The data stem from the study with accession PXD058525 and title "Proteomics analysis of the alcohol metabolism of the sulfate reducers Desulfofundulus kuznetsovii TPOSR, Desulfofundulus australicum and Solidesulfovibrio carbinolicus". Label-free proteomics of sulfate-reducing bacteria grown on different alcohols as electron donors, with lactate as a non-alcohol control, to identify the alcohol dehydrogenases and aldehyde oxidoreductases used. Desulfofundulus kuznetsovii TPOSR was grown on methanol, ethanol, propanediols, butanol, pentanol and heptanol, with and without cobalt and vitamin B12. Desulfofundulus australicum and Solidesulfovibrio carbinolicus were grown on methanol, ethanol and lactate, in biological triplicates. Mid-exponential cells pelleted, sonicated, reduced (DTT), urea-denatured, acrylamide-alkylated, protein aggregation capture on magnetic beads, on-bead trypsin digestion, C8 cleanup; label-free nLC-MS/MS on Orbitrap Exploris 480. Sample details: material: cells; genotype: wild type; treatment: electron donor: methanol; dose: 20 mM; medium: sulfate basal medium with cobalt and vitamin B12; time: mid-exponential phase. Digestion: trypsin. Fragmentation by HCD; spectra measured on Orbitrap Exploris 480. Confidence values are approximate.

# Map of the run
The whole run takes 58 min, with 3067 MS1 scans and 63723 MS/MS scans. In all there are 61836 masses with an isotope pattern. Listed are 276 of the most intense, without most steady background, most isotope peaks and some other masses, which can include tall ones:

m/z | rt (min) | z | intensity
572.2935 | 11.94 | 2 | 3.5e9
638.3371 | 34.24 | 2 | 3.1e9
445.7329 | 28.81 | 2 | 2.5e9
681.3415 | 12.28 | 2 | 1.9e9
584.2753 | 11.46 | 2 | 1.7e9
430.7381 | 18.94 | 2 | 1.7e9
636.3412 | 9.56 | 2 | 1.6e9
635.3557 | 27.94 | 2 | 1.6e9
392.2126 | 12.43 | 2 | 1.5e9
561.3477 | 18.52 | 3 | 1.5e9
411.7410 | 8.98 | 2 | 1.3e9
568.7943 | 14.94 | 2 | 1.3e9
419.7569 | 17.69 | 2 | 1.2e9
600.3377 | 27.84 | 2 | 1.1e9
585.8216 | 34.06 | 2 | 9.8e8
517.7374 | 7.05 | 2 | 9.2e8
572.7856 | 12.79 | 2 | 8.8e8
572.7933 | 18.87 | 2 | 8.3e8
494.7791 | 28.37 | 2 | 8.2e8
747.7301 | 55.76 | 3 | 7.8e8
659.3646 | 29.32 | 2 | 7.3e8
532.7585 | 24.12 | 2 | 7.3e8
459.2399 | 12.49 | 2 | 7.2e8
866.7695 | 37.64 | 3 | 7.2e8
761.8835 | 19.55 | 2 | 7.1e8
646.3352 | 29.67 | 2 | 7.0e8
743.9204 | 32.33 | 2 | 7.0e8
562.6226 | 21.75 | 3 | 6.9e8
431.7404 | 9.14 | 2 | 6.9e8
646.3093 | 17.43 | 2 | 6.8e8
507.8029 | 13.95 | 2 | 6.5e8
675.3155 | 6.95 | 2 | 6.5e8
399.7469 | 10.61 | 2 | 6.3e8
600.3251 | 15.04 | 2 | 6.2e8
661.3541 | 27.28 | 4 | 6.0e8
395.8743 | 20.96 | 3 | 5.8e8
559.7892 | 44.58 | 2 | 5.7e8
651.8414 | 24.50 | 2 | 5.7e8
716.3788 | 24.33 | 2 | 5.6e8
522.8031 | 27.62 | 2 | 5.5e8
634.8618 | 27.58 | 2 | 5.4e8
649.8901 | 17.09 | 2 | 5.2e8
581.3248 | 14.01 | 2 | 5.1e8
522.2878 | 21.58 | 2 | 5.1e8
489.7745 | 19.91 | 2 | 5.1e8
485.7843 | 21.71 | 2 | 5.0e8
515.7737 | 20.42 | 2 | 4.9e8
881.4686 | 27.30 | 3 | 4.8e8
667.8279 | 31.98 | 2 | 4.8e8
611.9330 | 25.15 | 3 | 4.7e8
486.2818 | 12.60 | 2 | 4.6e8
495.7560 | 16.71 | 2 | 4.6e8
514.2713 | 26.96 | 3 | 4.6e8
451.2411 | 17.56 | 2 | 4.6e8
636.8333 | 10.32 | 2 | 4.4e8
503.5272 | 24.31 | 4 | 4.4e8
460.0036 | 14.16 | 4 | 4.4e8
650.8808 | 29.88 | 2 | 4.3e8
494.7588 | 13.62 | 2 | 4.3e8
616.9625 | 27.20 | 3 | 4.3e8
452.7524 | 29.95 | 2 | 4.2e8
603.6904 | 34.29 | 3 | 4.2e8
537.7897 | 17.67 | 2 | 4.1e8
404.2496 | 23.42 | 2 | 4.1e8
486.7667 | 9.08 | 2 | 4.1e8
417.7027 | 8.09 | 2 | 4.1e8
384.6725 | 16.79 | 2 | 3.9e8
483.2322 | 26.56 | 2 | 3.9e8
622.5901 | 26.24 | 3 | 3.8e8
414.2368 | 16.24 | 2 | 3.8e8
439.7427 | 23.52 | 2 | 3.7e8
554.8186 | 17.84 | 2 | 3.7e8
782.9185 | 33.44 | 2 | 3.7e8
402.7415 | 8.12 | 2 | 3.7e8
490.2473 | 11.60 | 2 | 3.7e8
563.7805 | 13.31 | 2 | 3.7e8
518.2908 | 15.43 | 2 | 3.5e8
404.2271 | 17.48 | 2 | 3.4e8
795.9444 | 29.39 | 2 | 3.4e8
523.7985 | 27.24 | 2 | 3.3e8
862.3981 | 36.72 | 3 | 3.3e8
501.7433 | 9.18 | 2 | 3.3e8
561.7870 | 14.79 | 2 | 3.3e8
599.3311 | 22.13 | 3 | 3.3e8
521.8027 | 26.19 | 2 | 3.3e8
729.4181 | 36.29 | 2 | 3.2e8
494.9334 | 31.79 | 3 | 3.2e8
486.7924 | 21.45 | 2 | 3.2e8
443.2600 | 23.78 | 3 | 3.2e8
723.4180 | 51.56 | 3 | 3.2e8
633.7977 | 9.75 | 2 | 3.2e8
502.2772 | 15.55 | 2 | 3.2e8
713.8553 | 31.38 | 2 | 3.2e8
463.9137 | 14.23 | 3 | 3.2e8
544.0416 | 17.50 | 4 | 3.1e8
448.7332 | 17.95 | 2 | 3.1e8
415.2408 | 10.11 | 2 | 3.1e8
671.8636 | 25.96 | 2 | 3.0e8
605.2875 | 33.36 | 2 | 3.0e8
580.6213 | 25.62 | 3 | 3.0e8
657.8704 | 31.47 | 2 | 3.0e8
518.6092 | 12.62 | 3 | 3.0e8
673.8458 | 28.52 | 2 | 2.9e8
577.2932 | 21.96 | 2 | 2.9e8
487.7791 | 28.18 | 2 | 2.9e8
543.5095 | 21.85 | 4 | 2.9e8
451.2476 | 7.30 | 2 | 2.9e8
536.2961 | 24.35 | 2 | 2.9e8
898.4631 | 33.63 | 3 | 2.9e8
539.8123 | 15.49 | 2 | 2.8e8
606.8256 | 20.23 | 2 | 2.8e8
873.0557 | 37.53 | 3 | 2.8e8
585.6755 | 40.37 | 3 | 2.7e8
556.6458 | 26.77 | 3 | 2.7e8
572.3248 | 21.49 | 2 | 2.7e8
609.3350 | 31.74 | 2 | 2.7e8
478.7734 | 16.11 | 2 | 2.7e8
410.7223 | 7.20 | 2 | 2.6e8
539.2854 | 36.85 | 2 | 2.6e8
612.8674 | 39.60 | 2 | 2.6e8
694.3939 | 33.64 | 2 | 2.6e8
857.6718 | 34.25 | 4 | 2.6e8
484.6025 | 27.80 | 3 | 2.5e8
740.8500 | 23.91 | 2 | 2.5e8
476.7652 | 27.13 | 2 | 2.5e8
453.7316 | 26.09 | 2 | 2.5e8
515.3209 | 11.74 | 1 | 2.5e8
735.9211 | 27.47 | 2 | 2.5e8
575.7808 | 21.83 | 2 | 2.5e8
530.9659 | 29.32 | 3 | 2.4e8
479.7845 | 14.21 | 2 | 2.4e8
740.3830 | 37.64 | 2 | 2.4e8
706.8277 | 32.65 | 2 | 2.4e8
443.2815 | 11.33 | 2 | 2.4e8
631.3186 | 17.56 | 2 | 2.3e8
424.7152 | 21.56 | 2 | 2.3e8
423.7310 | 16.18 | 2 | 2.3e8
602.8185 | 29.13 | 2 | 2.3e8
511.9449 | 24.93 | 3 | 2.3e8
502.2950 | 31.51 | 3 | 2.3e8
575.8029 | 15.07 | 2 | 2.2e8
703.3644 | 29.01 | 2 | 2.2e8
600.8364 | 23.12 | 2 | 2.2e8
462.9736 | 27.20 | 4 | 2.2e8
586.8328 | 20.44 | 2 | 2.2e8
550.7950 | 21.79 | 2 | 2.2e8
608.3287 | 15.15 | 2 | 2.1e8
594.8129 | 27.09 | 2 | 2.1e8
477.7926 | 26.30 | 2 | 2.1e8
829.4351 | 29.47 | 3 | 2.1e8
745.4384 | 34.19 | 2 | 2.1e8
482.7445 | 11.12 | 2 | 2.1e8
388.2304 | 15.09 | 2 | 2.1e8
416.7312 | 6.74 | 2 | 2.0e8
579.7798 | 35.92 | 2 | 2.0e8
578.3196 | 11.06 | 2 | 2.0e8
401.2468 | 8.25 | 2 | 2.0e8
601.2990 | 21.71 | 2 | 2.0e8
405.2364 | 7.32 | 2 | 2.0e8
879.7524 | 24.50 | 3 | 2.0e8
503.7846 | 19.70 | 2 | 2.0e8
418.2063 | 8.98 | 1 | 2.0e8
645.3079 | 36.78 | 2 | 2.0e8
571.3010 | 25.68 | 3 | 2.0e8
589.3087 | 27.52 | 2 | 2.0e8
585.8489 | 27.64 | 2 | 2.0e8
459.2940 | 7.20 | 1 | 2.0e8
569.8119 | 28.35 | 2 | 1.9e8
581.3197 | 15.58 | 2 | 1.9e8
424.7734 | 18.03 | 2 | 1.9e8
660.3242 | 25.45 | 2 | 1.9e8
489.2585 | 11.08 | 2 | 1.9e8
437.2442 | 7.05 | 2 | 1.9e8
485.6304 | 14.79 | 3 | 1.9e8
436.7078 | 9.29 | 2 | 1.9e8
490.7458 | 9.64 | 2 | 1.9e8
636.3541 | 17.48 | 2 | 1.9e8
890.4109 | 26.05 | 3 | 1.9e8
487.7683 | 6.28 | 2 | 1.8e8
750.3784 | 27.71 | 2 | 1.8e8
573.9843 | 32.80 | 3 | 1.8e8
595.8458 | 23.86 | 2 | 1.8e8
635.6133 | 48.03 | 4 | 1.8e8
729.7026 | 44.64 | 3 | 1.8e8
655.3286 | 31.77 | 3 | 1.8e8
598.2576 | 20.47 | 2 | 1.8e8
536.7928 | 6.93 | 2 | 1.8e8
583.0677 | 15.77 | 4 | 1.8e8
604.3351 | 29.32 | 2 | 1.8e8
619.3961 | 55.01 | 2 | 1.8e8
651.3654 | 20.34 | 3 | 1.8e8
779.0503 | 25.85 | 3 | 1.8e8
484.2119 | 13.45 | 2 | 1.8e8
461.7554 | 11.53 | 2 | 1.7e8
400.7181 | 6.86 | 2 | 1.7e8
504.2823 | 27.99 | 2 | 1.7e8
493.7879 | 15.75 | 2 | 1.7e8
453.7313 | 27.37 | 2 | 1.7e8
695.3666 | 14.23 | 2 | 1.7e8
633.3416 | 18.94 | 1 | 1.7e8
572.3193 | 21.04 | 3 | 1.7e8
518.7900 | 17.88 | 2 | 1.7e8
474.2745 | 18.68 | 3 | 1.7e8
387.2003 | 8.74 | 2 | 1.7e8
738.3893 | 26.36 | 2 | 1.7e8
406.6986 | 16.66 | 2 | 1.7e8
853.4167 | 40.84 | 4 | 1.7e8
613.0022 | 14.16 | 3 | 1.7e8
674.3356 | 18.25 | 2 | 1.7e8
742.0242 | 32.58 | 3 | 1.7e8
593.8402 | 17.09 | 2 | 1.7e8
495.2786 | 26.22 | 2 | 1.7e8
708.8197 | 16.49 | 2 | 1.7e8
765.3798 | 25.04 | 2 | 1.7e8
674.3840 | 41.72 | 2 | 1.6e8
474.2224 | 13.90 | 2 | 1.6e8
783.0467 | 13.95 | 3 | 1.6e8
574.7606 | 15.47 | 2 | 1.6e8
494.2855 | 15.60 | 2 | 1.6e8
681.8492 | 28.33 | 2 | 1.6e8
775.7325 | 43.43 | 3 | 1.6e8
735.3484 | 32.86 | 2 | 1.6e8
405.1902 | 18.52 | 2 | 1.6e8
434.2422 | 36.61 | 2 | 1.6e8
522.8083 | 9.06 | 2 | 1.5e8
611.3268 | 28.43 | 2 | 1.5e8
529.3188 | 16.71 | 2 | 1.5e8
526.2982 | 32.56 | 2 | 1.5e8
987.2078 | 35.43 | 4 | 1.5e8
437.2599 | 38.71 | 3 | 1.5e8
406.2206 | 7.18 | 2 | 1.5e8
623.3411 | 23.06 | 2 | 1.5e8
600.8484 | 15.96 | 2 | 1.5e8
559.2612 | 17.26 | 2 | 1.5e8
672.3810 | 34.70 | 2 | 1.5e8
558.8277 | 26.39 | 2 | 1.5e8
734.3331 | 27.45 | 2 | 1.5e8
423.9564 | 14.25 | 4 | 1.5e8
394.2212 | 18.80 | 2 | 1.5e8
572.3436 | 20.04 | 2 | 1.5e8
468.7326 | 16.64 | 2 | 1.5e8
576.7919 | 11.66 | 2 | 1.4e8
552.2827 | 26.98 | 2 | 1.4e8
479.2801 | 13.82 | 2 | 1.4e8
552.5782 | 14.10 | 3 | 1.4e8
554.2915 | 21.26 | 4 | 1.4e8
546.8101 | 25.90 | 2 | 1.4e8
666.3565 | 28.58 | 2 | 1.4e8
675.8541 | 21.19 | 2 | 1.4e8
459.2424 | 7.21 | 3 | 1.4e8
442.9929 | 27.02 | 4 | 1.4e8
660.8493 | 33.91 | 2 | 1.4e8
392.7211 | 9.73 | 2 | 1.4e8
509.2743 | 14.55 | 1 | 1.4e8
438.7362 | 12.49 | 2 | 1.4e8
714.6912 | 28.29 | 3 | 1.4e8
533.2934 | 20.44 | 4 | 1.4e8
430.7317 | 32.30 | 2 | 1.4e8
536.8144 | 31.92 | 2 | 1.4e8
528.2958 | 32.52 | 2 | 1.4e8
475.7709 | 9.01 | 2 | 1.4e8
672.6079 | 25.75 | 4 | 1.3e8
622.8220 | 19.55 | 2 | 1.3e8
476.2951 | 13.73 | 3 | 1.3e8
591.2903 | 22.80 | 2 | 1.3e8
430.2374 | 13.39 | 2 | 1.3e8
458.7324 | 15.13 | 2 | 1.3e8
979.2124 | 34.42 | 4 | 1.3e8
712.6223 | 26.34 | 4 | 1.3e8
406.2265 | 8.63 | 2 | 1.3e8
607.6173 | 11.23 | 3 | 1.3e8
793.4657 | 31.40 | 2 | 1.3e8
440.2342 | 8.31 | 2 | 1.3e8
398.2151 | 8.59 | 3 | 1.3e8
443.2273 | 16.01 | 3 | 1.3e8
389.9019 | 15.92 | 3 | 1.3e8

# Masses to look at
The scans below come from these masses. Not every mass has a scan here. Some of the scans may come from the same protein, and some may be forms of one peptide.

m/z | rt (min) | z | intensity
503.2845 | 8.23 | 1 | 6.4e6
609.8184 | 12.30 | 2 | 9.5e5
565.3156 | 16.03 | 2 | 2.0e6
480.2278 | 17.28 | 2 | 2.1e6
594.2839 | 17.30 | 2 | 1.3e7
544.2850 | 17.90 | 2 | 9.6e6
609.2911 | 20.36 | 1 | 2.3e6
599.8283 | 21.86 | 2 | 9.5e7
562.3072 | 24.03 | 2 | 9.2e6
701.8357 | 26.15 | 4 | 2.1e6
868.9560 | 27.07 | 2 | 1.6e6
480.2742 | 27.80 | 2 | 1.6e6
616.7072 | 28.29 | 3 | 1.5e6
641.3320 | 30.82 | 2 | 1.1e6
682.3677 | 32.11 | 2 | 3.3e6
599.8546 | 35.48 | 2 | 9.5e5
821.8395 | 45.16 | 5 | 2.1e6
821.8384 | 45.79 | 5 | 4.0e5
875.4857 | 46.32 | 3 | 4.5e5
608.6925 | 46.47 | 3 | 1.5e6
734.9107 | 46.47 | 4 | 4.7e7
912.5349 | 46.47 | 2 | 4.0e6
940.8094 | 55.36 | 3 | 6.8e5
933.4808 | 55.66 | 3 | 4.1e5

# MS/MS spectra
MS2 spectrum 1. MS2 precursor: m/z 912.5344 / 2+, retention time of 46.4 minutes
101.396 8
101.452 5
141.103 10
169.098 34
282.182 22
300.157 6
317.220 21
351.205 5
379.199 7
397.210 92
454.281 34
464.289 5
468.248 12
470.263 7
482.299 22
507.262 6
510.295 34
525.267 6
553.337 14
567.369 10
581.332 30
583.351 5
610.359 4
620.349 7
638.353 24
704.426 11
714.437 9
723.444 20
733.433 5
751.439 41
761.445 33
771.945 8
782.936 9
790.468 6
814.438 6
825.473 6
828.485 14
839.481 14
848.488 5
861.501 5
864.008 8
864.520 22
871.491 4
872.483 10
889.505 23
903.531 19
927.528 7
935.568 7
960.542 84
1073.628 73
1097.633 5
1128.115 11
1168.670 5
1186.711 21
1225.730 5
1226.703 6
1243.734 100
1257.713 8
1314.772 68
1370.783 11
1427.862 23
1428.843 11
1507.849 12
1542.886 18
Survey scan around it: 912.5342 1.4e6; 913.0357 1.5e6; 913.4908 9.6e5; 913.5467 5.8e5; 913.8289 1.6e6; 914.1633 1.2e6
Peptide call: PALDLAGLIAQGHIHGLK 0.99
Source protein: Hydroxylamine reductase (hcp, A0A4P6I3Q1, Solidesulfovibrio carbinolicus)
Labelled peaks: 1243.734 y12 | 397.210 b4 | 960.542 y9 | 1073.628 y10 | 1314.772 y13 | 751.439 b8 | 454.281 y4 | 169.098 b2 | 510.295 b5 | 761.445 y7 | 581.332 b6 | 638.353 b7 | 1427.862 y14 | 889.505 y8 | 864.520 b9 | 482.299 a5 | 282.182 b3 | 317.220 y3 | 1186.711 y11 | 723.444 a8 | 903.531 parent-H2O^2 | 1542.886 y15 | 839.481 b17^2 | 828.485 y16^2 | 553.337 a6 | 1507.849 b15 | 704.426 y6 | 1370.783 b14 | 567.369 y5 | 872.483 y8-NH3 | 141.103 a2 | 714.437 y14^2 | 782.936 b16^2 | 864.008 y17^2 | 771.945 y15^2 | 1257.713 b13 | 379.199 b4-H2O | 620.349 b7-H2O | 935.568 b10 | 300.157 internal ALD | 1226.703 y12-NH3 | 733.433 b8-H2O | 610.359 a7

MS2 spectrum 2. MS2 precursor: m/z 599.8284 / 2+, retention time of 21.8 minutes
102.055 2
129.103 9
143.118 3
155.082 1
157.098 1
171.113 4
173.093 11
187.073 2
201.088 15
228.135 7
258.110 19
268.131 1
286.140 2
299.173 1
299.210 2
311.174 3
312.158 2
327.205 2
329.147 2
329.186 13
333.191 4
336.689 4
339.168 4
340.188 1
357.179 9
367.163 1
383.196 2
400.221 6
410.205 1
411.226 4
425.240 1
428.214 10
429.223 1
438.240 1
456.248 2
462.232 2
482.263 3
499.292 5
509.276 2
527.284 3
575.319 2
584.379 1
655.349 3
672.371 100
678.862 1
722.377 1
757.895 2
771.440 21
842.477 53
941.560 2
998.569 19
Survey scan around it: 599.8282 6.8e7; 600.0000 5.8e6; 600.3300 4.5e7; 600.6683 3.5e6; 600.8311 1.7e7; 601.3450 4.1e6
Peptide call: AEGVAVPLETGR 0.99
Source protein: Hydroxylamine reductase (hcp, A0A4P6I3Q1, Solidesulfovibrio carbinolicus)
Labelled peaks: 672.371 y6 | 842.477 y8 | 771.440 y7 | 258.110 b3 | 998.569 y10 | 201.088 b2 | 329.186 a4 | 173.093 a2 | 428.214 b5 | 129.103 internal GV-CO | 357.179 b4 | 228.135 internal GVA | 400.221 a5 | 499.292 a6 | 336.689 y6^2 | 333.191 y3 | 171.113 internal VA | 339.168 b4-H2O | 655.349 y6-NH3 | 527.284 b6 | 143.118 internal VA-CO | 102.055 imm. E | 575.319 y5 | 327.205 internal GVAV | 462.232 y4 | 286.140 internal EGV | 509.276 b6-H2O | 187.073 internal EG | 410.205 b5-H2O | 340.188 internal PLE | 157.098 internal GV | 268.131 internal EGV-H2O

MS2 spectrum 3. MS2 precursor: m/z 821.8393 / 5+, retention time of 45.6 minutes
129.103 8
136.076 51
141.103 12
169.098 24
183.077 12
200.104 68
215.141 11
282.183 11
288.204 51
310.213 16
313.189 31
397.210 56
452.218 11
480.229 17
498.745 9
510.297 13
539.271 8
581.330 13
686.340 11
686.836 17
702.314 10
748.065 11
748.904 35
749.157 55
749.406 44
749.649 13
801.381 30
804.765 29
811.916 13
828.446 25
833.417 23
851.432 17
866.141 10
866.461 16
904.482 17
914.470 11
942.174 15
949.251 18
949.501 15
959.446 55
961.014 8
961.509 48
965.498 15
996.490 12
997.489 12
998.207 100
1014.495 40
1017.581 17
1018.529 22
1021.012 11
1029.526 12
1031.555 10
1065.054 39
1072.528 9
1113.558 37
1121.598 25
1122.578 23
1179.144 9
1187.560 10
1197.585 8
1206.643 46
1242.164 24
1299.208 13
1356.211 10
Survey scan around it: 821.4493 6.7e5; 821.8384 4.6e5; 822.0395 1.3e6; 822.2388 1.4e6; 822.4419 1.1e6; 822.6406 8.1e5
Peptide call: AQLPEGPASYVPALDLAGLIAQGHIHGLKDIPETNDDIR 0.99
Source protein: Hydroxylamine reductase (hcp, A0A4P6I3Q1, Solidesulfovibrio carbinolicus)
Labelled peaks: 998.207 y28^3 | 200.104 b2 | 397.210 internal LPEG | 959.446 y8 | 136.076 imm. Y | 288.204 y2 | 1206.643 y22^2 | 1014.495 b10 | 1065.054 y19^2 | 1113.558 b11 | 313.189 b3 | 804.765 y22^3 | 828.446 y23^3 | 1121.598 y20^2 | 169.098 internal PA | 1242.164 b25^2 | 833.417 b9-H2O | 480.229 y8^2 | 851.432 b9 | 904.482 y25^3 | 965.498 y17^2 | 942.174 y26^3 | 581.330 internal PALDLA | 811.916 y14^2 | 510.297 internal PALDL | 183.077 b2-NH3 | 141.103 internal PA-CO | 997.489 b10-H2O 13C | 1029.526 y18^2 | 996.490 b10-H2O | 282.183 internal PAL | 1021.012 y18-NH3^2 | 452.218 internal PEGPA | 748.065 y20^3 | 1356.211 y25^2 | 866.141 y24^3 | 1187.560 y10 | 1072.528 y9

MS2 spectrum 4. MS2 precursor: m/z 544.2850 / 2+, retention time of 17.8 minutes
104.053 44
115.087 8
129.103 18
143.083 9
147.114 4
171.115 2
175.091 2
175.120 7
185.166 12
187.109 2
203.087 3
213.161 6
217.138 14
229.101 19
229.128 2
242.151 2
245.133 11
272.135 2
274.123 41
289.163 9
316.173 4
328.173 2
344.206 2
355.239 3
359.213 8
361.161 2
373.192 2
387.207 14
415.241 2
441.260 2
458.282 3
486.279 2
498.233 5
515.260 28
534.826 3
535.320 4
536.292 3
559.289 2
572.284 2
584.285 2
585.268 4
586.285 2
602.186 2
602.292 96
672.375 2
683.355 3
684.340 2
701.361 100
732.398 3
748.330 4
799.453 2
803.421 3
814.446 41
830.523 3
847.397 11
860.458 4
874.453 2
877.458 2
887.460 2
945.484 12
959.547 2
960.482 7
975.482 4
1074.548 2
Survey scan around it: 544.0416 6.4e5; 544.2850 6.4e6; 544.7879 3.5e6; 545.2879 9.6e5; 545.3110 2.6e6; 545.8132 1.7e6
Peptide call: AAMLVSPENR 0.99
Source protein: Lipoprotein (C3Y92_01110, A0A4P6HQ20, Solidesulfovibrio carbinolicus)
Labelled peaks: 701.361 y6 | 602.292 y5 | 104.053 imm. M | 274.123 b3 | 814.446 y7 | 515.260 y4 | 217.138 internal ML-CO | 387.207 b4 | 185.166 internal LV-CO | 945.484 y8 | 245.133 internal ML | 143.083 b2 | 289.163 y2 | 359.213 a4 | 115.087 a2 | 175.120 y1 | 213.161 internal LV | 498.233 y4-NH3 | 316.173 internal AML | 585.268 y5-NH3 | 458.282 a5 | 203.087 internal AM | 683.355 y6-H2O | 272.135 y2-NH3 | 415.241 internal AMLV | 584.285 y5-H2O | 187.109 internal VS | 684.340 y6-NH3 | 175.091 internal AM-CO | 486.279 b5

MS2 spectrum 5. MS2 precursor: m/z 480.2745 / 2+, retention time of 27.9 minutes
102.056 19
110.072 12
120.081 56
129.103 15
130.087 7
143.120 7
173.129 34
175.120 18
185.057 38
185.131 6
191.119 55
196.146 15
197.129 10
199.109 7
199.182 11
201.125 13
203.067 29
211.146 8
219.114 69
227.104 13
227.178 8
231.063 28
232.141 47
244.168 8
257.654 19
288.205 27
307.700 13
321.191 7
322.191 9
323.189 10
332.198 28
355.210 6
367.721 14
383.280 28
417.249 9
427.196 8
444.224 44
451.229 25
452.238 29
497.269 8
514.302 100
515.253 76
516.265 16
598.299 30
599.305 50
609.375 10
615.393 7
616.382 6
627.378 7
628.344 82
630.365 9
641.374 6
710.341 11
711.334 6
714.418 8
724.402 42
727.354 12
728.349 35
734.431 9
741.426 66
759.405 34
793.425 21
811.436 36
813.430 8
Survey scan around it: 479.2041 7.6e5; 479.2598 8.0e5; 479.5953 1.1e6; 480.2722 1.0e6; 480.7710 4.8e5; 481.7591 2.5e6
Peptide call: AFLLAPDGR 0.99
Source protein: Apolipoprotein N-acyltransferase (lnt, A0A4V0YQY4, Solidesulfovibrio carbinolicus)
Labelled peaks: 628.344 y6 | 515.253 y5 | 219.114 b2 | 741.426 y7 | 120.081 imm. F | 191.119 a2 | 232.141 y2 | 444.224 y4 | 724.402 y7-NH3 | 332.198 b3 | 175.120 y1 | 427.196 y4-NH3

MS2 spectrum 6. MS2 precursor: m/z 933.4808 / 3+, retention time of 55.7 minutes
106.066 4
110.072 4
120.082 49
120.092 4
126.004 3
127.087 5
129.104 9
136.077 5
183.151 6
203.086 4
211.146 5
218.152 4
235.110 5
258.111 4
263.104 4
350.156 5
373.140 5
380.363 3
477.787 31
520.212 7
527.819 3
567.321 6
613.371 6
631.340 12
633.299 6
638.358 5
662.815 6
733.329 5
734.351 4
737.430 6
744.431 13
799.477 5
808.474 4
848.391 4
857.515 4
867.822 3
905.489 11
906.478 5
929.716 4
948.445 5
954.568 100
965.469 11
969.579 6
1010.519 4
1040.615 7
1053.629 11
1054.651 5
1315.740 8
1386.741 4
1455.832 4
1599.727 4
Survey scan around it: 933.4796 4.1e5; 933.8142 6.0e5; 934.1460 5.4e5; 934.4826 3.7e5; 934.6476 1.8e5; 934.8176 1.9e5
Peptide call: AMFSTLTNVNFDAADFVPLINEAVAK 0.90
Source protein: Hydroxylamine reductase (hcp, A0A4P6I3Q1, Solidesulfovibrio carbinolicus)
Labelled peaks: 954.568 y9 | 120.082 imm. F | 477.787 y9^2 | 744.431 y7 | 631.340 y6 | 965.469 b9 | 1053.629 y10 | 129.104 y1-H2O | 1315.740 y12 | 567.321 internal PLINE | 183.151 internal PL-CO | 350.156 b3 | 373.140 internal DAAD | 948.445 b9-NH3 | 235.110 internal FS | 638.358 internal PLINEA | 211.146 internal PL | 203.086 b2 | 218.152 y2 | 857.515 y8 | 263.104 internal FD | 848.391 b8-H2O | 258.111 internal DAA | 734.351 b7-H2O

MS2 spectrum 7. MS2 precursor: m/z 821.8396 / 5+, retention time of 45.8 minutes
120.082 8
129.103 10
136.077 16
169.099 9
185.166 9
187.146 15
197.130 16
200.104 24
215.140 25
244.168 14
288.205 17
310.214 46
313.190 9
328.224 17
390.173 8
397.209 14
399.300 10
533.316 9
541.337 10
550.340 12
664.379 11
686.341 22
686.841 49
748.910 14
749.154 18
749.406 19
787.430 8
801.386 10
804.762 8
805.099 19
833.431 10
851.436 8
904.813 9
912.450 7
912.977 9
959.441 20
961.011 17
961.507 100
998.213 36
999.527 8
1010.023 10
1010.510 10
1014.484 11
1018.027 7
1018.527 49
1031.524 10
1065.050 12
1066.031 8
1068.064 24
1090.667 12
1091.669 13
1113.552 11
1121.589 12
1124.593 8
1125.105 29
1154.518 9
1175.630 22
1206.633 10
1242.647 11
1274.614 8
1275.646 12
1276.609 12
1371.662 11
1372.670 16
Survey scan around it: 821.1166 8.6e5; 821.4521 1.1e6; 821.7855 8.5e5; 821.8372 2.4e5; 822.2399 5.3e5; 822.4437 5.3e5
The same precursor as scan 3 and at about the same time. The peaks in common include scan 3's b11, y2, y8, y19^2, y20^2, y22^2, y22^3 and y28^3.
Peptide call: AQLPEGPASYVPALDLAGLIAQGHIHGLKDIPETNDDIR 0.90
Source protein: Hydroxylamine reductase (hcp, A0A4P6I3Q1, Solidesulfovibrio carbinolicus)
Labelled peaks: 998.213 y28^3 | 200.104 b2 | 959.441 y8 | 805.099 y22^3 13C | 288.205 y2 | 136.077 imm. Y | 1121.589 y20^2 | 1065.050 y19^2 | 1113.552 b11 | 1014.484 b10 | 833.431 b9-H2O | 1206.633 y22^2 | 313.190 b3 | 851.436 b9 | 804.762 y22^3
Another precursor seems to contribute: ITLVNPPKINPPFDEFFFTPK (3+, m/z 821.12): 215.140 b2 | 244.168 y2 | 328.224 b3 | 541.337 b5 | 1090.667 b10 | 1274.614 y10 | 1371.662 y11

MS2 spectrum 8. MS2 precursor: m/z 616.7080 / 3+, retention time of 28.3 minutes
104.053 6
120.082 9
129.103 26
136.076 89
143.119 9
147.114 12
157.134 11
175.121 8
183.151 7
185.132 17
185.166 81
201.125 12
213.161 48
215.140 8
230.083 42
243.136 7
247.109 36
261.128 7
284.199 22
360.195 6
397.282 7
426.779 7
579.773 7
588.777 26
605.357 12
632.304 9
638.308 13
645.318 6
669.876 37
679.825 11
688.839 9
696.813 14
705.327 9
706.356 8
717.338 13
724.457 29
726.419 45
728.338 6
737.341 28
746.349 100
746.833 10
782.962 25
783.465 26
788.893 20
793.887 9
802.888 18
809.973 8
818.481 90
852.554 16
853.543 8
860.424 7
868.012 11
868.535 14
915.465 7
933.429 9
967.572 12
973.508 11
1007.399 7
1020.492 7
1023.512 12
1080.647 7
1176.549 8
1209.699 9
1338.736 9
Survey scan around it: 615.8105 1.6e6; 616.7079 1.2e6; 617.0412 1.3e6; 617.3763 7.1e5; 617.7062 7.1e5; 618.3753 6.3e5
Peptide call: LVALIEELDKPRPQVK 0.99
Source protein: Type II and III secretion system protein (C3Y92_17055, A0A4P6HNM2, Solidesulfovibrio carbinolicus)
Labelled peaks: 818.481 y14^2 | 185.166 a2 | 213.161 b2 | 726.419 y12^2 | 669.876 y11^2 | 724.457 y6 | 129.103 y1-H2O | 783.465 y13^2 13C | 782.962 y13^2 | 284.199 b3 | 852.554 y7 | 967.572 y8 | 147.114 y1 | 605.357 y10^2 | 868.012 y15^2 | 1338.736 y11 | 1209.699 y10 | 809.973 y14-NH3^2 | 1080.647 y9 | 426.779 y7^2 | 397.282 b4

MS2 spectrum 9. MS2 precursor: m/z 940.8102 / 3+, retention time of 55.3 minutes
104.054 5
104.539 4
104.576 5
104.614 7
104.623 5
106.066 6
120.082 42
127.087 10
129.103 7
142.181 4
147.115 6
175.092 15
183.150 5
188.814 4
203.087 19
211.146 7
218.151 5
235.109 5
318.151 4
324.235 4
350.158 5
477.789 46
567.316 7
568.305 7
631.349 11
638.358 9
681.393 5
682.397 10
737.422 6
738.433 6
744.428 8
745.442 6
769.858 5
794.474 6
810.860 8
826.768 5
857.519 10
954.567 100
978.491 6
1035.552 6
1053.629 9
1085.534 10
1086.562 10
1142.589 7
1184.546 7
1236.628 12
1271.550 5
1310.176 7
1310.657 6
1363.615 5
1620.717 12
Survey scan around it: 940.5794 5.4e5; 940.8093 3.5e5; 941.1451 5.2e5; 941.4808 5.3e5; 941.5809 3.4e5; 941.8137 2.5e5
Peptide call: AMFSTLTNVNFDAADFVPLINEAVAK with a sodium ion in place of a proton (+21.982 Da) (unlocalised) 0.40; or something unlisted 0.60
Source protein: Hydroxylamine reductase (hcp, A0A4P6I3Q1, Solidesulfovibrio carbinolicus), if the peptide is right
Labelled peaks: 954.567 y9 | 477.789 y9^2 | 120.082 imm. F | 203.087 b2 | 175.092 a2 | 1620.717 b15 | 631.349 y6 | 1085.534 y20^2 | 857.519 y8 | 638.358 internal PLINEA | 1053.629 y10 | 744.428 y7 | 211.146 internal PL | 129.103 y1-H2O | 567.316 internal PLINE | 147.115 y1 | 183.150 internal PL-CO | 1363.615 b12 | 218.151 y2 | 350.158 b3 | 104.054 imm. M | 235.109 internal FS

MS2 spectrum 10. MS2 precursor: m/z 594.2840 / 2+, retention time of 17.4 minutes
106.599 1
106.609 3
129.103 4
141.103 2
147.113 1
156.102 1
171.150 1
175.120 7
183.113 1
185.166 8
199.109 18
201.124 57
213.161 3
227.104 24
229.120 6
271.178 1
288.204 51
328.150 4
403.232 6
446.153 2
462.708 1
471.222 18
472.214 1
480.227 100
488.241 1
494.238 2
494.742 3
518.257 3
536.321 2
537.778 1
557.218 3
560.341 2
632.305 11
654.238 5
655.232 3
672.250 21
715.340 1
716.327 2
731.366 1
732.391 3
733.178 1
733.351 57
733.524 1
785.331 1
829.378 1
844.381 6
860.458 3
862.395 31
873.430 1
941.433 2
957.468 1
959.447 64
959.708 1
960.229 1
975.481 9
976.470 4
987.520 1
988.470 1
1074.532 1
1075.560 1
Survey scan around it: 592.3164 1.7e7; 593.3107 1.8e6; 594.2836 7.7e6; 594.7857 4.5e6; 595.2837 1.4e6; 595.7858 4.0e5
Compared with scan 3, this peptide measures about 2917.61 Da lighter. Recurring here: scan 3's y2, y8 and y8^2.
Peptide call: DIPETNDDIR 0.99
Source protein: Hydroxylamine reductase (hcp, A0A4P6I3Q1, Solidesulfovibrio carbinolicus)
Labelled peaks: 480.227 y8^2 | 959.447 y8 | 201.124 a2 | 733.351 y6 | 288.204 y2 | 862.395 y7 | 227.104 internal PE | 672.250 internal PETNDD | 199.109 internal PE-CO | 471.222 y8-H2O^2 | 632.305 y5 | 175.120 y1 | 844.381 y7-H2O | 403.232 y3 | 229.120 b2 | 328.150 internal PET | 518.257 y4 | 446.153 internal TNDD | 716.327 y6-NH3 | 941.433 y8-H2O | 785.331 b7 | 715.340 y6-H2O | 271.178 y2-NH3

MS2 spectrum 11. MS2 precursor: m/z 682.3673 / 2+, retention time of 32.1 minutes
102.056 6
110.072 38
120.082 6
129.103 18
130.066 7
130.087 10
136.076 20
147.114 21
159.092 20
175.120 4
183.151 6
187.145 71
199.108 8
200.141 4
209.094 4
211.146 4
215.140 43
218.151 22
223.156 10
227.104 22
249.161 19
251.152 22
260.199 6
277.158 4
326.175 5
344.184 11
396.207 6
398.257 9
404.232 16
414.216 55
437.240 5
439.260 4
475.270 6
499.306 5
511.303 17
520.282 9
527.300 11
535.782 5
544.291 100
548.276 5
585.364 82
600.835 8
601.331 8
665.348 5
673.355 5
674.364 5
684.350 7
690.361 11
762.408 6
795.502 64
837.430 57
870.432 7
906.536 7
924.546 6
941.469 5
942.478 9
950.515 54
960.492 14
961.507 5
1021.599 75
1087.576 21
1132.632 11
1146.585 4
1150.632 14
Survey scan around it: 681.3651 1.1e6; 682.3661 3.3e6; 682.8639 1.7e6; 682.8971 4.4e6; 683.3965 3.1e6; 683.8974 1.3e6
Peptide call: YLHLFNTAWAK 0.99
Source protein: Lipoprotein (C3Y92_01110, A0A4P6HQ20, Solidesulfovibrio carbinolicus)
Labelled peaks: 544.291 y9^2 | 837.430 y7 | 414.216 b3 | 950.515 y8 | 110.072 imm. H | 218.151 y2 | 251.152 internal LH | 1087.576 y9 | 147.114 y1 | 136.076 imm. Y | 159.092 imm. W | 249.161 a2 | 129.103 y1-H2O | 511.303 internal LHLF | 404.232 y3 | 960.492 b8 | 527.300 b4 | 690.361 y6 | 130.087 y1-NH3 | 223.156 internal LH-CO | 600.835 y10^2 | 396.207 b3-H2O | 475.270 y4 | 120.082 imm. F | 674.364 b5 | 673.355 parent-H2O^2 | 499.306 a4 | 535.782 y9-NH3^2 | 277.158 b2 | 1146.585 b9 | 200.141 y2-H2O

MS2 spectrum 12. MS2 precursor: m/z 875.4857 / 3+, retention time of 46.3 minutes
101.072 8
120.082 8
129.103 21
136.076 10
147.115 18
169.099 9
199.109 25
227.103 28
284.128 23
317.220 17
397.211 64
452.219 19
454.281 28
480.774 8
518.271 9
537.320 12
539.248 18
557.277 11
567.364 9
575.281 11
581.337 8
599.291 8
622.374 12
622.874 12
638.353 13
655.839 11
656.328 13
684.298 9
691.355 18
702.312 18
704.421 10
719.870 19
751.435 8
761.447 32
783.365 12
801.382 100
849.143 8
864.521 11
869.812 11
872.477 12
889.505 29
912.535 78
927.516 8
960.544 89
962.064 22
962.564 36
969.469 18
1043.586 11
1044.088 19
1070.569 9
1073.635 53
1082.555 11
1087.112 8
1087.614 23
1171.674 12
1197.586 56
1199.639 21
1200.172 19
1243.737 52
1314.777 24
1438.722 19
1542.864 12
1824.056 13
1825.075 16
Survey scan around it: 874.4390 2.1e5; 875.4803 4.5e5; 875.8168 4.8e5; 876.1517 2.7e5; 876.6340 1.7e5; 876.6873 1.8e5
Compared with scan 1, this peptide measures about 800.38 Da heavier. Recurring here: that scan's y6, y7, y8, y9, y10, y12, y13 and y15. Shifted by that mass: scan 1's b2 to 969.469 (b10 here), b3 to 1082.555 (b11 here), b4 to 1197.586 (b12 here), b7 to 1438.722 (b15 here).
Peptide call: PEGPASYVPALDLAGLIAQGHIHGLK 0.99
Source protein: Hydroxylamine reductase (hcp, A0A4P6I3Q1, Solidesulfovibrio carbinolicus)
Labelled peaks: 801.382 b8 | 960.544 y9 | 912.535 y18^2 | 397.211 internal PALD | 1197.586 b12 | 1073.635 y10 | 1243.737 y12 | 962.564 y19^2 13C | 761.447 y7 | 889.505 y8 | 227.103 b2 | 454.281 y4 | 199.109 a2 | 1314.777 y13 | 284.128 b3 | 962.064 y19^2 | 129.103 y1-H2O | 1044.088 y20^2 13C | 1438.722 b15 | 452.219 b5 | 539.248 b6 | 147.115 y1 | 702.312 b7 | 969.469 b10 | 317.220 y3 | 1824.056 y18 | 622.874 y12^2 13C | 783.365 b8-H2O | 1542.864 y15 | 622.374 y12^2 | 537.320 y10^2 | 872.477 y8-NH3 | 1082.555 b11 | 1043.586 y20^2 | 869.812 parent-NH3^3 | 704.421 y6 | 136.076 imm. Y | 169.099 internal PA | 684.298 b7-H2O | 567.364 y5 | 480.774 y9^2 | 101.072 imm. Q | 1087.112 y21^2

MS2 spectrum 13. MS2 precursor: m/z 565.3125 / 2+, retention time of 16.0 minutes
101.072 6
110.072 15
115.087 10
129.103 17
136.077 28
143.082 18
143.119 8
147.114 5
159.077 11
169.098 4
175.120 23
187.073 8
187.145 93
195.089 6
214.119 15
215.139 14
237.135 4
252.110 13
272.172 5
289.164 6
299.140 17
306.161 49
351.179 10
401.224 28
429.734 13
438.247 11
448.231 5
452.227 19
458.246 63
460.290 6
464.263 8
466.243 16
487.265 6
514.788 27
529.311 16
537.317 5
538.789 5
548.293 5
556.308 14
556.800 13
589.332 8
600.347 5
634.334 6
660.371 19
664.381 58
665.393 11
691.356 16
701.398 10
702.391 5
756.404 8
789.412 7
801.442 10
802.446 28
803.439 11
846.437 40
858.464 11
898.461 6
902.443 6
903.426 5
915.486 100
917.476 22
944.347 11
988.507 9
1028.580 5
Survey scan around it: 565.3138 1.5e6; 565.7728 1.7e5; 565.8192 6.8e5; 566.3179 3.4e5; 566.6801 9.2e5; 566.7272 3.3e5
Peptide call: TLGGHVLYNR 0.99
Source protein: Apolipoprotein N-acyltransferase (lnt, A0A4V0YQY4, Solidesulfovibrio carbinolicus)
Labelled peaks: 915.486 y8 | 187.145 a2 | 458.246 y8^2 | 664.381 y5 | 136.077 imm. Y | 401.224 y6^2 | 514.788 y9^2 | 175.120 y1 | 452.227 y3 | 466.243 b5 | 110.072 imm. H | 215.139 b2 | 556.308 parent-H2O^2 | 556.800 parent-NH3^2 | 252.110 internal GGH | 429.734 y7^2 | 858.464 y7 | 438.247 a5 | 801.442 y6 | 351.179 internal GGHV | 195.089 internal GH | 898.461 y8-NH3 | 289.164 y2 | 448.231 b5-H2O | 237.135 internal HV

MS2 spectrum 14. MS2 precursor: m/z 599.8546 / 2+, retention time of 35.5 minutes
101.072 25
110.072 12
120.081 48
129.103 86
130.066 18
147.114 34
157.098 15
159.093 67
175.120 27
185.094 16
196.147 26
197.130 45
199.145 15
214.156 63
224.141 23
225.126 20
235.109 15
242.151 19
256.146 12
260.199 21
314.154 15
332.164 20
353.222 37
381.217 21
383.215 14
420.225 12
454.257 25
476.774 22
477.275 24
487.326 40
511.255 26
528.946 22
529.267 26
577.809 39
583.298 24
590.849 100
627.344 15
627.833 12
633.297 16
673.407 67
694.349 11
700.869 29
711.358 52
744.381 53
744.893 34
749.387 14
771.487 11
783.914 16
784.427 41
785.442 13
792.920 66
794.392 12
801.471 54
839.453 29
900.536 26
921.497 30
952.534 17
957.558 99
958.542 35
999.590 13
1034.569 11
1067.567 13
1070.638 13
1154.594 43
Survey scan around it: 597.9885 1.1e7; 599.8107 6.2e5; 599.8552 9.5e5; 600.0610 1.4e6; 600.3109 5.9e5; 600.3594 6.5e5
Peptide call: QLGVQWGGLLK 0.99
Source protein: Type II and III secretion system protein (C3Y92_17055, A0A4P6HNM2, Solidesulfovibrio carbinolicus)
Labelled peaks: 590.849 parent-H2O^2 | 957.558 y9 | 129.103 y1-H2O | 159.093 imm. W | 673.407 y6 | 214.156 a2 | 801.471 y7 | 487.326 y5 | 147.114 y1 | 921.497 b9-H2O | 900.536 y8 | 101.072 a1 | 224.141 b2-H2O | 260.199 y2 | 381.217 b4-NH3 | 225.126 b2-NH3 | 242.151 b2 | 157.098 internal GV | 1070.638 y10

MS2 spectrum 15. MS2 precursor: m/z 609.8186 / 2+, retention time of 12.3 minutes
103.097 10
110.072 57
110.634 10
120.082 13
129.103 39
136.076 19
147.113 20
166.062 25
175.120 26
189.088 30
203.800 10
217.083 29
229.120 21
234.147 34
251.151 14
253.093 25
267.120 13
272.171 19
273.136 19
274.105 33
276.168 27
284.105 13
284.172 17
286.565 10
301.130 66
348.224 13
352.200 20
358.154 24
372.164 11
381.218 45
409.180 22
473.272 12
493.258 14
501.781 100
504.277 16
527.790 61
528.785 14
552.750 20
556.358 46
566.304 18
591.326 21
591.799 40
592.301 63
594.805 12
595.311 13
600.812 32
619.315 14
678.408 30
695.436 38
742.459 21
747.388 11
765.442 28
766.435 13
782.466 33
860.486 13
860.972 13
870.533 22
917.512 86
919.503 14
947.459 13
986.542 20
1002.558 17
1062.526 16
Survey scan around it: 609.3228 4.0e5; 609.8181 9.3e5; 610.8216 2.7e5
Peptide call: SEGYSPVARPR 0.99
Source protein: Type II and III secretion system protein (C3Y92_17055, A0A4P6HNM2, Solidesulfovibrio carbinolicus)
Labelled peaks: 501.781 y9^2 | 695.436 y6 | 782.466 y7 | 274.105 b3 | 600.812 parent-H2O^2 | 678.408 y6-NH3 | 189.088 a2 | 217.083 b2 | 765.442 y7-NH3 | 175.120 y1 | 136.076 imm. Y | 272.171 y2 | 566.304 y10^2 | 1002.558 y9 | 493.258 y9-NH3^2 | 348.224 y6^2 | 947.459 b9 | 473.272 y8^2

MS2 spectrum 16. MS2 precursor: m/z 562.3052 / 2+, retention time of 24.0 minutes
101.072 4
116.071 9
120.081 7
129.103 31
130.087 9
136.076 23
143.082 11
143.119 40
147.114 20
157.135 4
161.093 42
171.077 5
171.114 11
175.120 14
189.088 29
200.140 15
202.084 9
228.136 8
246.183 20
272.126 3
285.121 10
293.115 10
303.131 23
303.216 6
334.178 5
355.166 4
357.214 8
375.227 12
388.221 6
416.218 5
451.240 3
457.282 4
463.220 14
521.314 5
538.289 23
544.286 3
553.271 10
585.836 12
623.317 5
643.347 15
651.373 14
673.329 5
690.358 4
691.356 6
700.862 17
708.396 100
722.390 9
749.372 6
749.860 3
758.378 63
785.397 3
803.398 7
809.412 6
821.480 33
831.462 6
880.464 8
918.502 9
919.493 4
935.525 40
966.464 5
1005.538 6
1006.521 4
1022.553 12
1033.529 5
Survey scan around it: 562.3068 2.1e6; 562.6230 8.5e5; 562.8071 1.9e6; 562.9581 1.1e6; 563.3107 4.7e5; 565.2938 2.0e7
Peptide call: TSNLGLYEVK 0.99
Source protein: Lipoprotein (C3Y92_01110, A0A4P6HQ20, Solidesulfovibrio carbinolicus)
Labelled peaks: 708.396 y6 | 161.093 a2 | 935.525 y8 | 143.119 internal LG-CO | 821.480 y7 | 129.103 y1-H2O | 189.088 b2 | 136.076 imm. Y | 303.131 b3 | 538.289 y4 | 246.183 y2 | 147.114 y1 | 200.140 internal NL-CO | 463.220 internal GLYE | 651.373 y5 | 1022.553 y9 | 375.227 y3 | 171.114 internal LG | 293.115 internal YE | 285.121 b3-H2O | 130.087 y1-NH3 | 202.084 internal SN | 918.502 y8-NH3 | 228.136 internal NL | 357.214 y3-H2O | 1005.538 y9-NH3 | 388.221 a4 | 171.077 b2-H2O | 416.218 b4 | 334.178 internal GLY

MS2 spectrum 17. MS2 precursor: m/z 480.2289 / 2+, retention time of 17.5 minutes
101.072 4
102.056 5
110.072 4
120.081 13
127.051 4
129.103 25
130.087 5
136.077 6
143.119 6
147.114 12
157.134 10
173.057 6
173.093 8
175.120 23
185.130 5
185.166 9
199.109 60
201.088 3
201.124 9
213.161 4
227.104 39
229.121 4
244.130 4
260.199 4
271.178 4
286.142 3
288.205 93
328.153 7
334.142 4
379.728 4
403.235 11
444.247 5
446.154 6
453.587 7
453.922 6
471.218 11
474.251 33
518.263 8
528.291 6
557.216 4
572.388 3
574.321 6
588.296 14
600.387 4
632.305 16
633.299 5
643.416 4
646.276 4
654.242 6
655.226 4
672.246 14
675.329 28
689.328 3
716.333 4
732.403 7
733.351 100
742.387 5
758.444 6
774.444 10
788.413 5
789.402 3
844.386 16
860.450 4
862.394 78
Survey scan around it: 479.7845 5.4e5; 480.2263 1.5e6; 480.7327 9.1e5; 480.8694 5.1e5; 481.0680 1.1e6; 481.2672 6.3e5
Relative to scan 10, the neutral mass is about 228.11 Da lighter. The two peak together, so the shorter may have broken off the longer in the ion source. The peaks in common include scan 10's y1, y2, y3, y4, y5, y6 and y7. Moved by the same mass: that scan's b7 to 557.216 (b5 here).
Peptide call: PETNDDIR 0.99
Source protein: Hydroxylamine reductase (hcp, A0A4P6I3Q1, Solidesulfovibrio carbinolicus)
Labelled peaks: 733.351 y6 | 288.205 y2 | 862.394 y7 | 199.109 a2 | 227.104 b2 | 175.120 y1 | 844.386 y7-H2O | 632.305 y5 | 672.246 b6 | 471.218 parent-H2O^2 | 403.235 y3 | 201.124 internal DI-CO | 518.263 y4 | 328.153 b3 | 654.242 b6-H2O | 446.154 internal TNDD | 102.056 imm. E | 716.333 y6-NH3 | 655.226 b6-NH3 | 271.178 y2-NH3 | 229.121 internal DI | 557.216 b5

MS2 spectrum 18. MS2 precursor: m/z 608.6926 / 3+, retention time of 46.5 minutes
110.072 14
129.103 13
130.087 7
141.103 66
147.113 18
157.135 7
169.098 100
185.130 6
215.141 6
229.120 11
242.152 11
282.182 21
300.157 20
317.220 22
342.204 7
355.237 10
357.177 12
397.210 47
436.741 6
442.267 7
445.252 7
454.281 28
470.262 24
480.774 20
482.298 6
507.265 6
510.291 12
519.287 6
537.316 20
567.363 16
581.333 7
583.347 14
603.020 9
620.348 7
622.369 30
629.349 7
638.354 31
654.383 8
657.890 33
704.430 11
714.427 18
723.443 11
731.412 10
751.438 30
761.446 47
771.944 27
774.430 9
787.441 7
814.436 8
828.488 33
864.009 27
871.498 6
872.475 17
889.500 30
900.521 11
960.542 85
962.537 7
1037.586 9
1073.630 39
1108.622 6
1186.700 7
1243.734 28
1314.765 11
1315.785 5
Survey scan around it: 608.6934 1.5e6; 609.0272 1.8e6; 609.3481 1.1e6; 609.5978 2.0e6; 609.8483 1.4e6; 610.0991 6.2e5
Same neutral mass as scan 1, at another charge and at about the same time. Recurring here: that scan's y10, y11, y12, y13, y14^2, y15^2, y16^2 and y17^2.
Peptide call: PALDLAGLIAQGHIHGLK 0.99
Source protein: Hydroxylamine reductase (hcp, A0A4P6I3Q1, Solidesulfovibrio carbinolicus)
Labelled peaks: 169.098 b2 | 960.542 y9 | 141.103 a2 | 397.210 b4 | 761.446 y7 | 1073.630 y10 | 657.890 y13^2 | 828.488 y16^2 | 638.354 b7 | 751.438 b8 | 622.369 y12^2 | 889.500 y8 | 454.281 y4 | 1243.734 y12 | 864.009 y17^2 | 771.944 y15^2 | 317.220 y3 | 282.182 b3 | 537.316 y10^2 | 480.774 y9^2 | 300.157 internal ALD | 147.113 y1 | 714.427 y14^2 | 872.475 y8-NH3 | 567.363 y5 | 110.072 imm. H | 129.103 y1-H2O | 357.177 internal DLAG | 510.291 b5 | 704.430 y6 | 229.120 internal LD | 723.443 a8 | 242.152 internal LAG | 1314.765 y13 | 355.237 internal LAGL | 774.430 b16-NH3^2 | 603.020 parent-NH3^3 | 445.252 y8^2 | 620.348 b7-H2O | 342.204 internal LDL | 157.135 internal AL-CO | 581.333 b6 | 629.349 b13^2 | 130.087 y1-NH3 | 1186.700 y11 | 185.130 internal AL | 436.741 y8-NH3^2 | 482.298 a5

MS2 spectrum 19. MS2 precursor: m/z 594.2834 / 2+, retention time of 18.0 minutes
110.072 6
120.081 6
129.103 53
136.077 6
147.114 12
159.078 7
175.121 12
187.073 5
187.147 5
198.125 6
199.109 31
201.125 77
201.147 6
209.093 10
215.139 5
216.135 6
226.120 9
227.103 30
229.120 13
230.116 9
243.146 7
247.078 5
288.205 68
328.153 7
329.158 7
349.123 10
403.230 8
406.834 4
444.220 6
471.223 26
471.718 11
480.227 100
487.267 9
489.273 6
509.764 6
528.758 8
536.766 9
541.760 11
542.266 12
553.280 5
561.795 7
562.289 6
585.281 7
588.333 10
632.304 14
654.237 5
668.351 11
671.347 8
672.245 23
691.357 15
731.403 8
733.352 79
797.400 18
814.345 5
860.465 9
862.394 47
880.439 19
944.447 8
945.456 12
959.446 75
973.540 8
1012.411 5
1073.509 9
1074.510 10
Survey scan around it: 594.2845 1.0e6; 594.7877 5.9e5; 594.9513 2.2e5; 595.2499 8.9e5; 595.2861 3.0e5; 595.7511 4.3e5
Same precursor as scan 10. Recurring here: scan 10's y1, y2, y3, y5, y6, y7, y8 and y8^2.
Peptide call: DIPETNDDIR 0.99
Source protein: Hydroxylamine reductase (hcp, A0A4P6I3Q1, Solidesulfovibrio carbinolicus)
Labelled peaks: 480.227 y8^2 | 733.352 y6 | 201.125 a2 | 959.446 y8 | 288.205 y2 | 862.394 y7 | 199.109 internal PE-CO | 227.103 internal PE | 471.223 y8-H2O^2 | 672.245 internal PETNDD | 632.304 y5 | 229.120 b2 | 175.121 y1 | 471.718 y8-NH3^2 | 209.093 internal PE-H2O | 536.766 y9^2 | 403.230 y3 | 585.281 parent-H2O^2 | 328.153 internal PET

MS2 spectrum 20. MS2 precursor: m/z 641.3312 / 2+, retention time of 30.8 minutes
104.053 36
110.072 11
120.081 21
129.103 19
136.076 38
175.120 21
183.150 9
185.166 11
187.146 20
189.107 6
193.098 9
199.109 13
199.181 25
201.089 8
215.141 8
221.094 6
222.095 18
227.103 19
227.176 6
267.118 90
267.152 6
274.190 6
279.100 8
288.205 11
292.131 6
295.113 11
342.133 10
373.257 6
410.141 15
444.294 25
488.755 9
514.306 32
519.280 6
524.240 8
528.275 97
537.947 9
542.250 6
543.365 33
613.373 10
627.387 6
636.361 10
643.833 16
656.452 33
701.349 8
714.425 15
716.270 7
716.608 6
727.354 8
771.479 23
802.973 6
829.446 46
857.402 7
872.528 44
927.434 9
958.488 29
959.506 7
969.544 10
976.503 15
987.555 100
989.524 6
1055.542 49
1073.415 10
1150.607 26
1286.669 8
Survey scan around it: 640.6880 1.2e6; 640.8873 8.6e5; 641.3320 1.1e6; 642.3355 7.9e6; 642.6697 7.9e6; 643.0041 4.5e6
Peptide call: MYDTDLVAVVR 0.99
Source protein: Type II and III secretion system protein (C3Y92_17055, A0A4P6HNM2, Solidesulfovibrio carbinolicus)
Labelled peaks: 987.555 y9 | 267.118 a2 | 872.528 y8 | 136.076 imm. Y | 104.053 imm. M | 656.452 y6 | 543.365 y5 | 444.294 y4 | 771.479 y7 | 175.120 y1 | 410.141 b3 | 295.113 b2 | 969.544 y9-H2O | 279.100 internal YD | 373.257 y3 | 274.190 y2
Another precursor seems to contribute: LIPEDSLPELR (2+, m/z 641.36): 227.176 b2 | 288.205 y2 | 514.306 y4 | 627.387 y5 | 714.425 y6 | 829.446 y7 | 958.488 y8 | 1055.542 y9

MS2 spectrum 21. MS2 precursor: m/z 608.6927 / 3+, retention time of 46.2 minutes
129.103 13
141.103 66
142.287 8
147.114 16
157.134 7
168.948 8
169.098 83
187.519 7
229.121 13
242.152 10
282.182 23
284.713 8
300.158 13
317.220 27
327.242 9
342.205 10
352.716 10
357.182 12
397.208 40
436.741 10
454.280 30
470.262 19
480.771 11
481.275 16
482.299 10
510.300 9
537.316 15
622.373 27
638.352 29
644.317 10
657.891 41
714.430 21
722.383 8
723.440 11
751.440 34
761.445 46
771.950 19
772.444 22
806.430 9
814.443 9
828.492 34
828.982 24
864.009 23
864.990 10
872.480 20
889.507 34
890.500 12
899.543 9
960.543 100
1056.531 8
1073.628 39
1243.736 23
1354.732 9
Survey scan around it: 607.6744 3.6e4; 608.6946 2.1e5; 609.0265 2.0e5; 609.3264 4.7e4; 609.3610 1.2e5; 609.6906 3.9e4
Same precursor as scan 18 and at about the same time. The peaks in common include that scan's y10^2, y12, y12^2, y13^2, y14^2, y15^2, y16^2 and y17^2.
Peptide call: PALDLAGLIAQGHIHGLK 0.99
Source protein: Hydroxylamine reductase (hcp, A0A4P6I3Q1, Solidesulfovibrio carbinolicus)
Labelled peaks: 960.543 y9 | 169.098 b2 | 141.103 a2 | 761.445 y7 | 657.891 y13^2 | 397.208 b4 | 1073.628 y10 | 889.507 y8 | 751.440 b8 | 828.492 y16^2 | 454.280 y4 | 638.352 b7 | 622.373 y12^2 | 317.220 y3 | 282.182 b3 | 864.009 y17^2 | 1243.736 y12 | 714.430 y14^2 | 872.480 y8-NH3 | 771.950 y15^2 | 147.114 y1 | 537.316 y10^2 | 229.121 internal LD | 129.103 y1-H2O | 300.158 internal ALD | 357.182 internal DLAG | 480.771 y9^2 | 723.440 a8 | 242.152 internal LAG | 482.299 a5 | 342.205 internal LDL | 436.741 y8-NH3^2 | 352.716 y6^2 | 510.300 b5

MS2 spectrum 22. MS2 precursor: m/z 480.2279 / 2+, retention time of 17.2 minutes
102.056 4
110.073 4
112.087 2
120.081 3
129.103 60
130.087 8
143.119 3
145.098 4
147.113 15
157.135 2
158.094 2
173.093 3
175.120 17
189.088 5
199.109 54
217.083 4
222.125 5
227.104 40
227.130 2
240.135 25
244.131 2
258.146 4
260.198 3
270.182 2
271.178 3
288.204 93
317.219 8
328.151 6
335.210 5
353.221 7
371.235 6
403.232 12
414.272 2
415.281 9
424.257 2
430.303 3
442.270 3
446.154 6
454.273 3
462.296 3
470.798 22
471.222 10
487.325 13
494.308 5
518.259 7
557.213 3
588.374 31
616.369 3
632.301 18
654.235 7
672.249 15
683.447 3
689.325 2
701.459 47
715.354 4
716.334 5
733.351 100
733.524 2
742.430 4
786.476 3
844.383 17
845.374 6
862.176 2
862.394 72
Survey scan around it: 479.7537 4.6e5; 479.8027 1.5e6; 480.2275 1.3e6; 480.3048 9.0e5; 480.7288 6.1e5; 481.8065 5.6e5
The same precursor as scan 17 and at about the same time. Recurring here: scan 17's b6, y1, y2, y3, y4, y5, y6 and y7.
Peptide call: PETNDDIR 0.99
Source protein: Hydroxylamine reductase (hcp, A0A4P6I3Q1, Solidesulfovibrio carbinolicus)
Labelled peaks: 733.351 y6 | 288.204 y2 | 862.394 y7 | 199.109 a2 | 227.104 b2 | 632.301 y5 | 844.383 y7-H2O | 175.120 y1 | 672.249 b6 | 403.232 y3 | 471.222 parent-H2O^2 | 518.259 y4 | 654.235 b6-H2O | 446.154 internal TNDD | 845.374 y7-NH3 | 328.151 b3 | 102.056 imm. E | 271.178 y2-NH3 | 112.087 imm. R-NH3 | 158.094 y1-NH3

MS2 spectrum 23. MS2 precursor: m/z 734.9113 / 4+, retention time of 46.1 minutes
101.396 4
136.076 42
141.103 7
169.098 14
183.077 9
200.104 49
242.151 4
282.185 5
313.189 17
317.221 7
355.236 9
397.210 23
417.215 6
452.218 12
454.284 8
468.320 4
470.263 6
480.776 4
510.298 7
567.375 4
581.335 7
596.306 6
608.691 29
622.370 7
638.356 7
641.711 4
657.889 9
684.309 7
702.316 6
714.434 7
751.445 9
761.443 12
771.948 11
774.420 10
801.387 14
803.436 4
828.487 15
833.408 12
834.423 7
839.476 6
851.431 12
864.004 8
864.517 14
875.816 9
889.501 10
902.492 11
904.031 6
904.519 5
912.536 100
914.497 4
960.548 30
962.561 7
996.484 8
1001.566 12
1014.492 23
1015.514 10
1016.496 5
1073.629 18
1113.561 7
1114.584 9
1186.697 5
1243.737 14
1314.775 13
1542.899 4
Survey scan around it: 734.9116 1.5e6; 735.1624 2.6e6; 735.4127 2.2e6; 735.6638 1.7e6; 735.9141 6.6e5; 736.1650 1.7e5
Relative to scan 12, the neutral mass is about 312.18 Da heavier. The peaks in common include scan 12's y8, y9, y9^2, y10, y12, y12^2, y13 and y18^2. Shifted by that mass: scan 12's b3 to 596.306 (b6 here), b6 to 851.431 (b9 here), b7 to 1014.492 (b10 here), b8 to 1113.561 (b11 here).
Peptide call: AQLPEGPASYVPALDLAGLIAQGHIHGLK 0.99
Source protein: Hydroxylamine reductase (hcp, A0A4P6I3Q1, Solidesulfovibrio carbinolicus)
Labelled peaks: 912.536 y18^2 | 200.104 b2 | 136.076 imm. Y | 960.548 y9 | 608.691 y18^3 | 397.210 internal LPEG | 1014.492 b10 | 1073.629 y10 | 313.189 b3 | 828.487 y16^2 | 1243.737 y12 | 169.098 internal PA | 1314.775 y13 | 452.218 internal PEGPA | 833.408 b9-H2O | 761.443 y7 | 851.431 b9 | 771.948 y15^2 | 889.501 y8 | 183.077 b2-NH3 | 355.236 internal LAGL | 657.889 y13^2 | 454.284 y4 | 996.484 b10-H2O | 864.004 y17^2 | 1113.561 b11 | 714.434 y14^2 | 510.298 internal PALDL | 581.335 internal PALDLA | 141.103 internal PA-CO | 317.221 y3 | 622.370 y12^2 | 904.031 y18-NH3^2 | 596.306 b6 | 282.185 internal PAL | 1186.697 y11 | 480.776 y9^2 | 242.151 internal QL | 567.375 y5 | 641.711 y19^3 | 1542.899 y15

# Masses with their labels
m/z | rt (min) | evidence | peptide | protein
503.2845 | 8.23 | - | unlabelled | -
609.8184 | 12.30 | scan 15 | SEGYSPVARPR | Type II and III secretion system protein (A0A4P6HNM2)
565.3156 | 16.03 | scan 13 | TLGGHVLYNR | lnt
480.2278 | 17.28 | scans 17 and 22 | PETNDDIR | hcp
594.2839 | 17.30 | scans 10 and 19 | DIPETNDDIR | hcp
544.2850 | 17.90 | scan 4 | AAMLVSPENR | Lipoprotein (A0A4P6HQ20)
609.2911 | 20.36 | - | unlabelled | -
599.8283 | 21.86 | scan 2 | AEGVAVPLETGR | hcp
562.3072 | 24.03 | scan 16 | TSNLGLYEVK | Lipoprotein (A0A4P6HQ20)
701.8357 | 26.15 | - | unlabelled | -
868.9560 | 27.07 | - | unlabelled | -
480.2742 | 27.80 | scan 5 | AFLLAPDGR | lnt
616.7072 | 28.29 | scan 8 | LVALIEELDKPRPQVK | Type II and III secretion system protein (A0A4P6HNM2)
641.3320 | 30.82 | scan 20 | MYDTDLVAVVR | Type II and III secretion system protein (A0A4P6HNM2)
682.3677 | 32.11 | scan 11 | YLHLFNTAWAK | Lipoprotein (A0A4P6HQ20)
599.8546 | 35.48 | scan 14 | QLGVQWGGLLK | Type II and III secretion system protein (A0A4P6HNM2)
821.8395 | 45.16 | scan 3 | AQLPEGPASYVPALDLAGLIAQGHIHGLKDIPETNDDIR | hcp
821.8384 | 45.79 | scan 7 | AQLPEGPASYVPALDLAGLIAQGHIHGLKDIPETNDDIR | hcp
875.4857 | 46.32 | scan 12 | PEGPASYVPALDLAGLIAQGHIHGLK | hcp
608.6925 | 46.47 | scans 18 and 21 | PALDLAGLIAQGHIHGLK | hcp
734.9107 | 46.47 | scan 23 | AQLPEGPASYVPALDLAGLIAQGHIHGLK | hcp
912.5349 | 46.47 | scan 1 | PALDLAGLIAQGHIHGLK | hcp
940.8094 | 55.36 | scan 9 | AMFSTLTNVNFDAADFVPLINEAVAK and a sodium ion in place of a proton (+21.982 Da), position not fixed by the fragments (only a guess) | hcp, if the peptide is right
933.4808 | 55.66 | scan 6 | AMFSTLTNVNFDAADFVPLINEAVAK | hcp

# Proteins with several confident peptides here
- Scans 1, 2, 3, 6, 7, 10, 12, 17, 18, 19, 21, 22 and 23: 8 peptides of Hydroxylamine reductase (hcp, A0A4P6I3Q1, Solidesulfovibrio carbinolicus). These scans cover residues 50-61, 66-91 and 101-139 of its 538 residues. Scan 9 may belong here too.
- Scans 4, 11 and 16: 3 peptides of Lipoprotein (C3Y92_01110, A0A4P6HQ20, Solidesulfovibrio carbinolicus). These scans cover residues 32-52 and 83-92 of its 118 residues.
- Scans 5 and 13: 2 peptides of Apolipoprotein N-acyltransferase (lnt, A0A4V0YQY4, Solidesulfovibrio carbinolicus). These scans cover residues 298-316 of its 508 residues.
- Scans 8, 14, 15 and 20: 4 peptides of Type II and III secretion system protein (C3Y92_17055, A0A4P6HNM2, Solidesulfovibrio carbinolicus). These scans cover residues 59-69, 103-113, 305-320 and 335-345 of its 699 residues.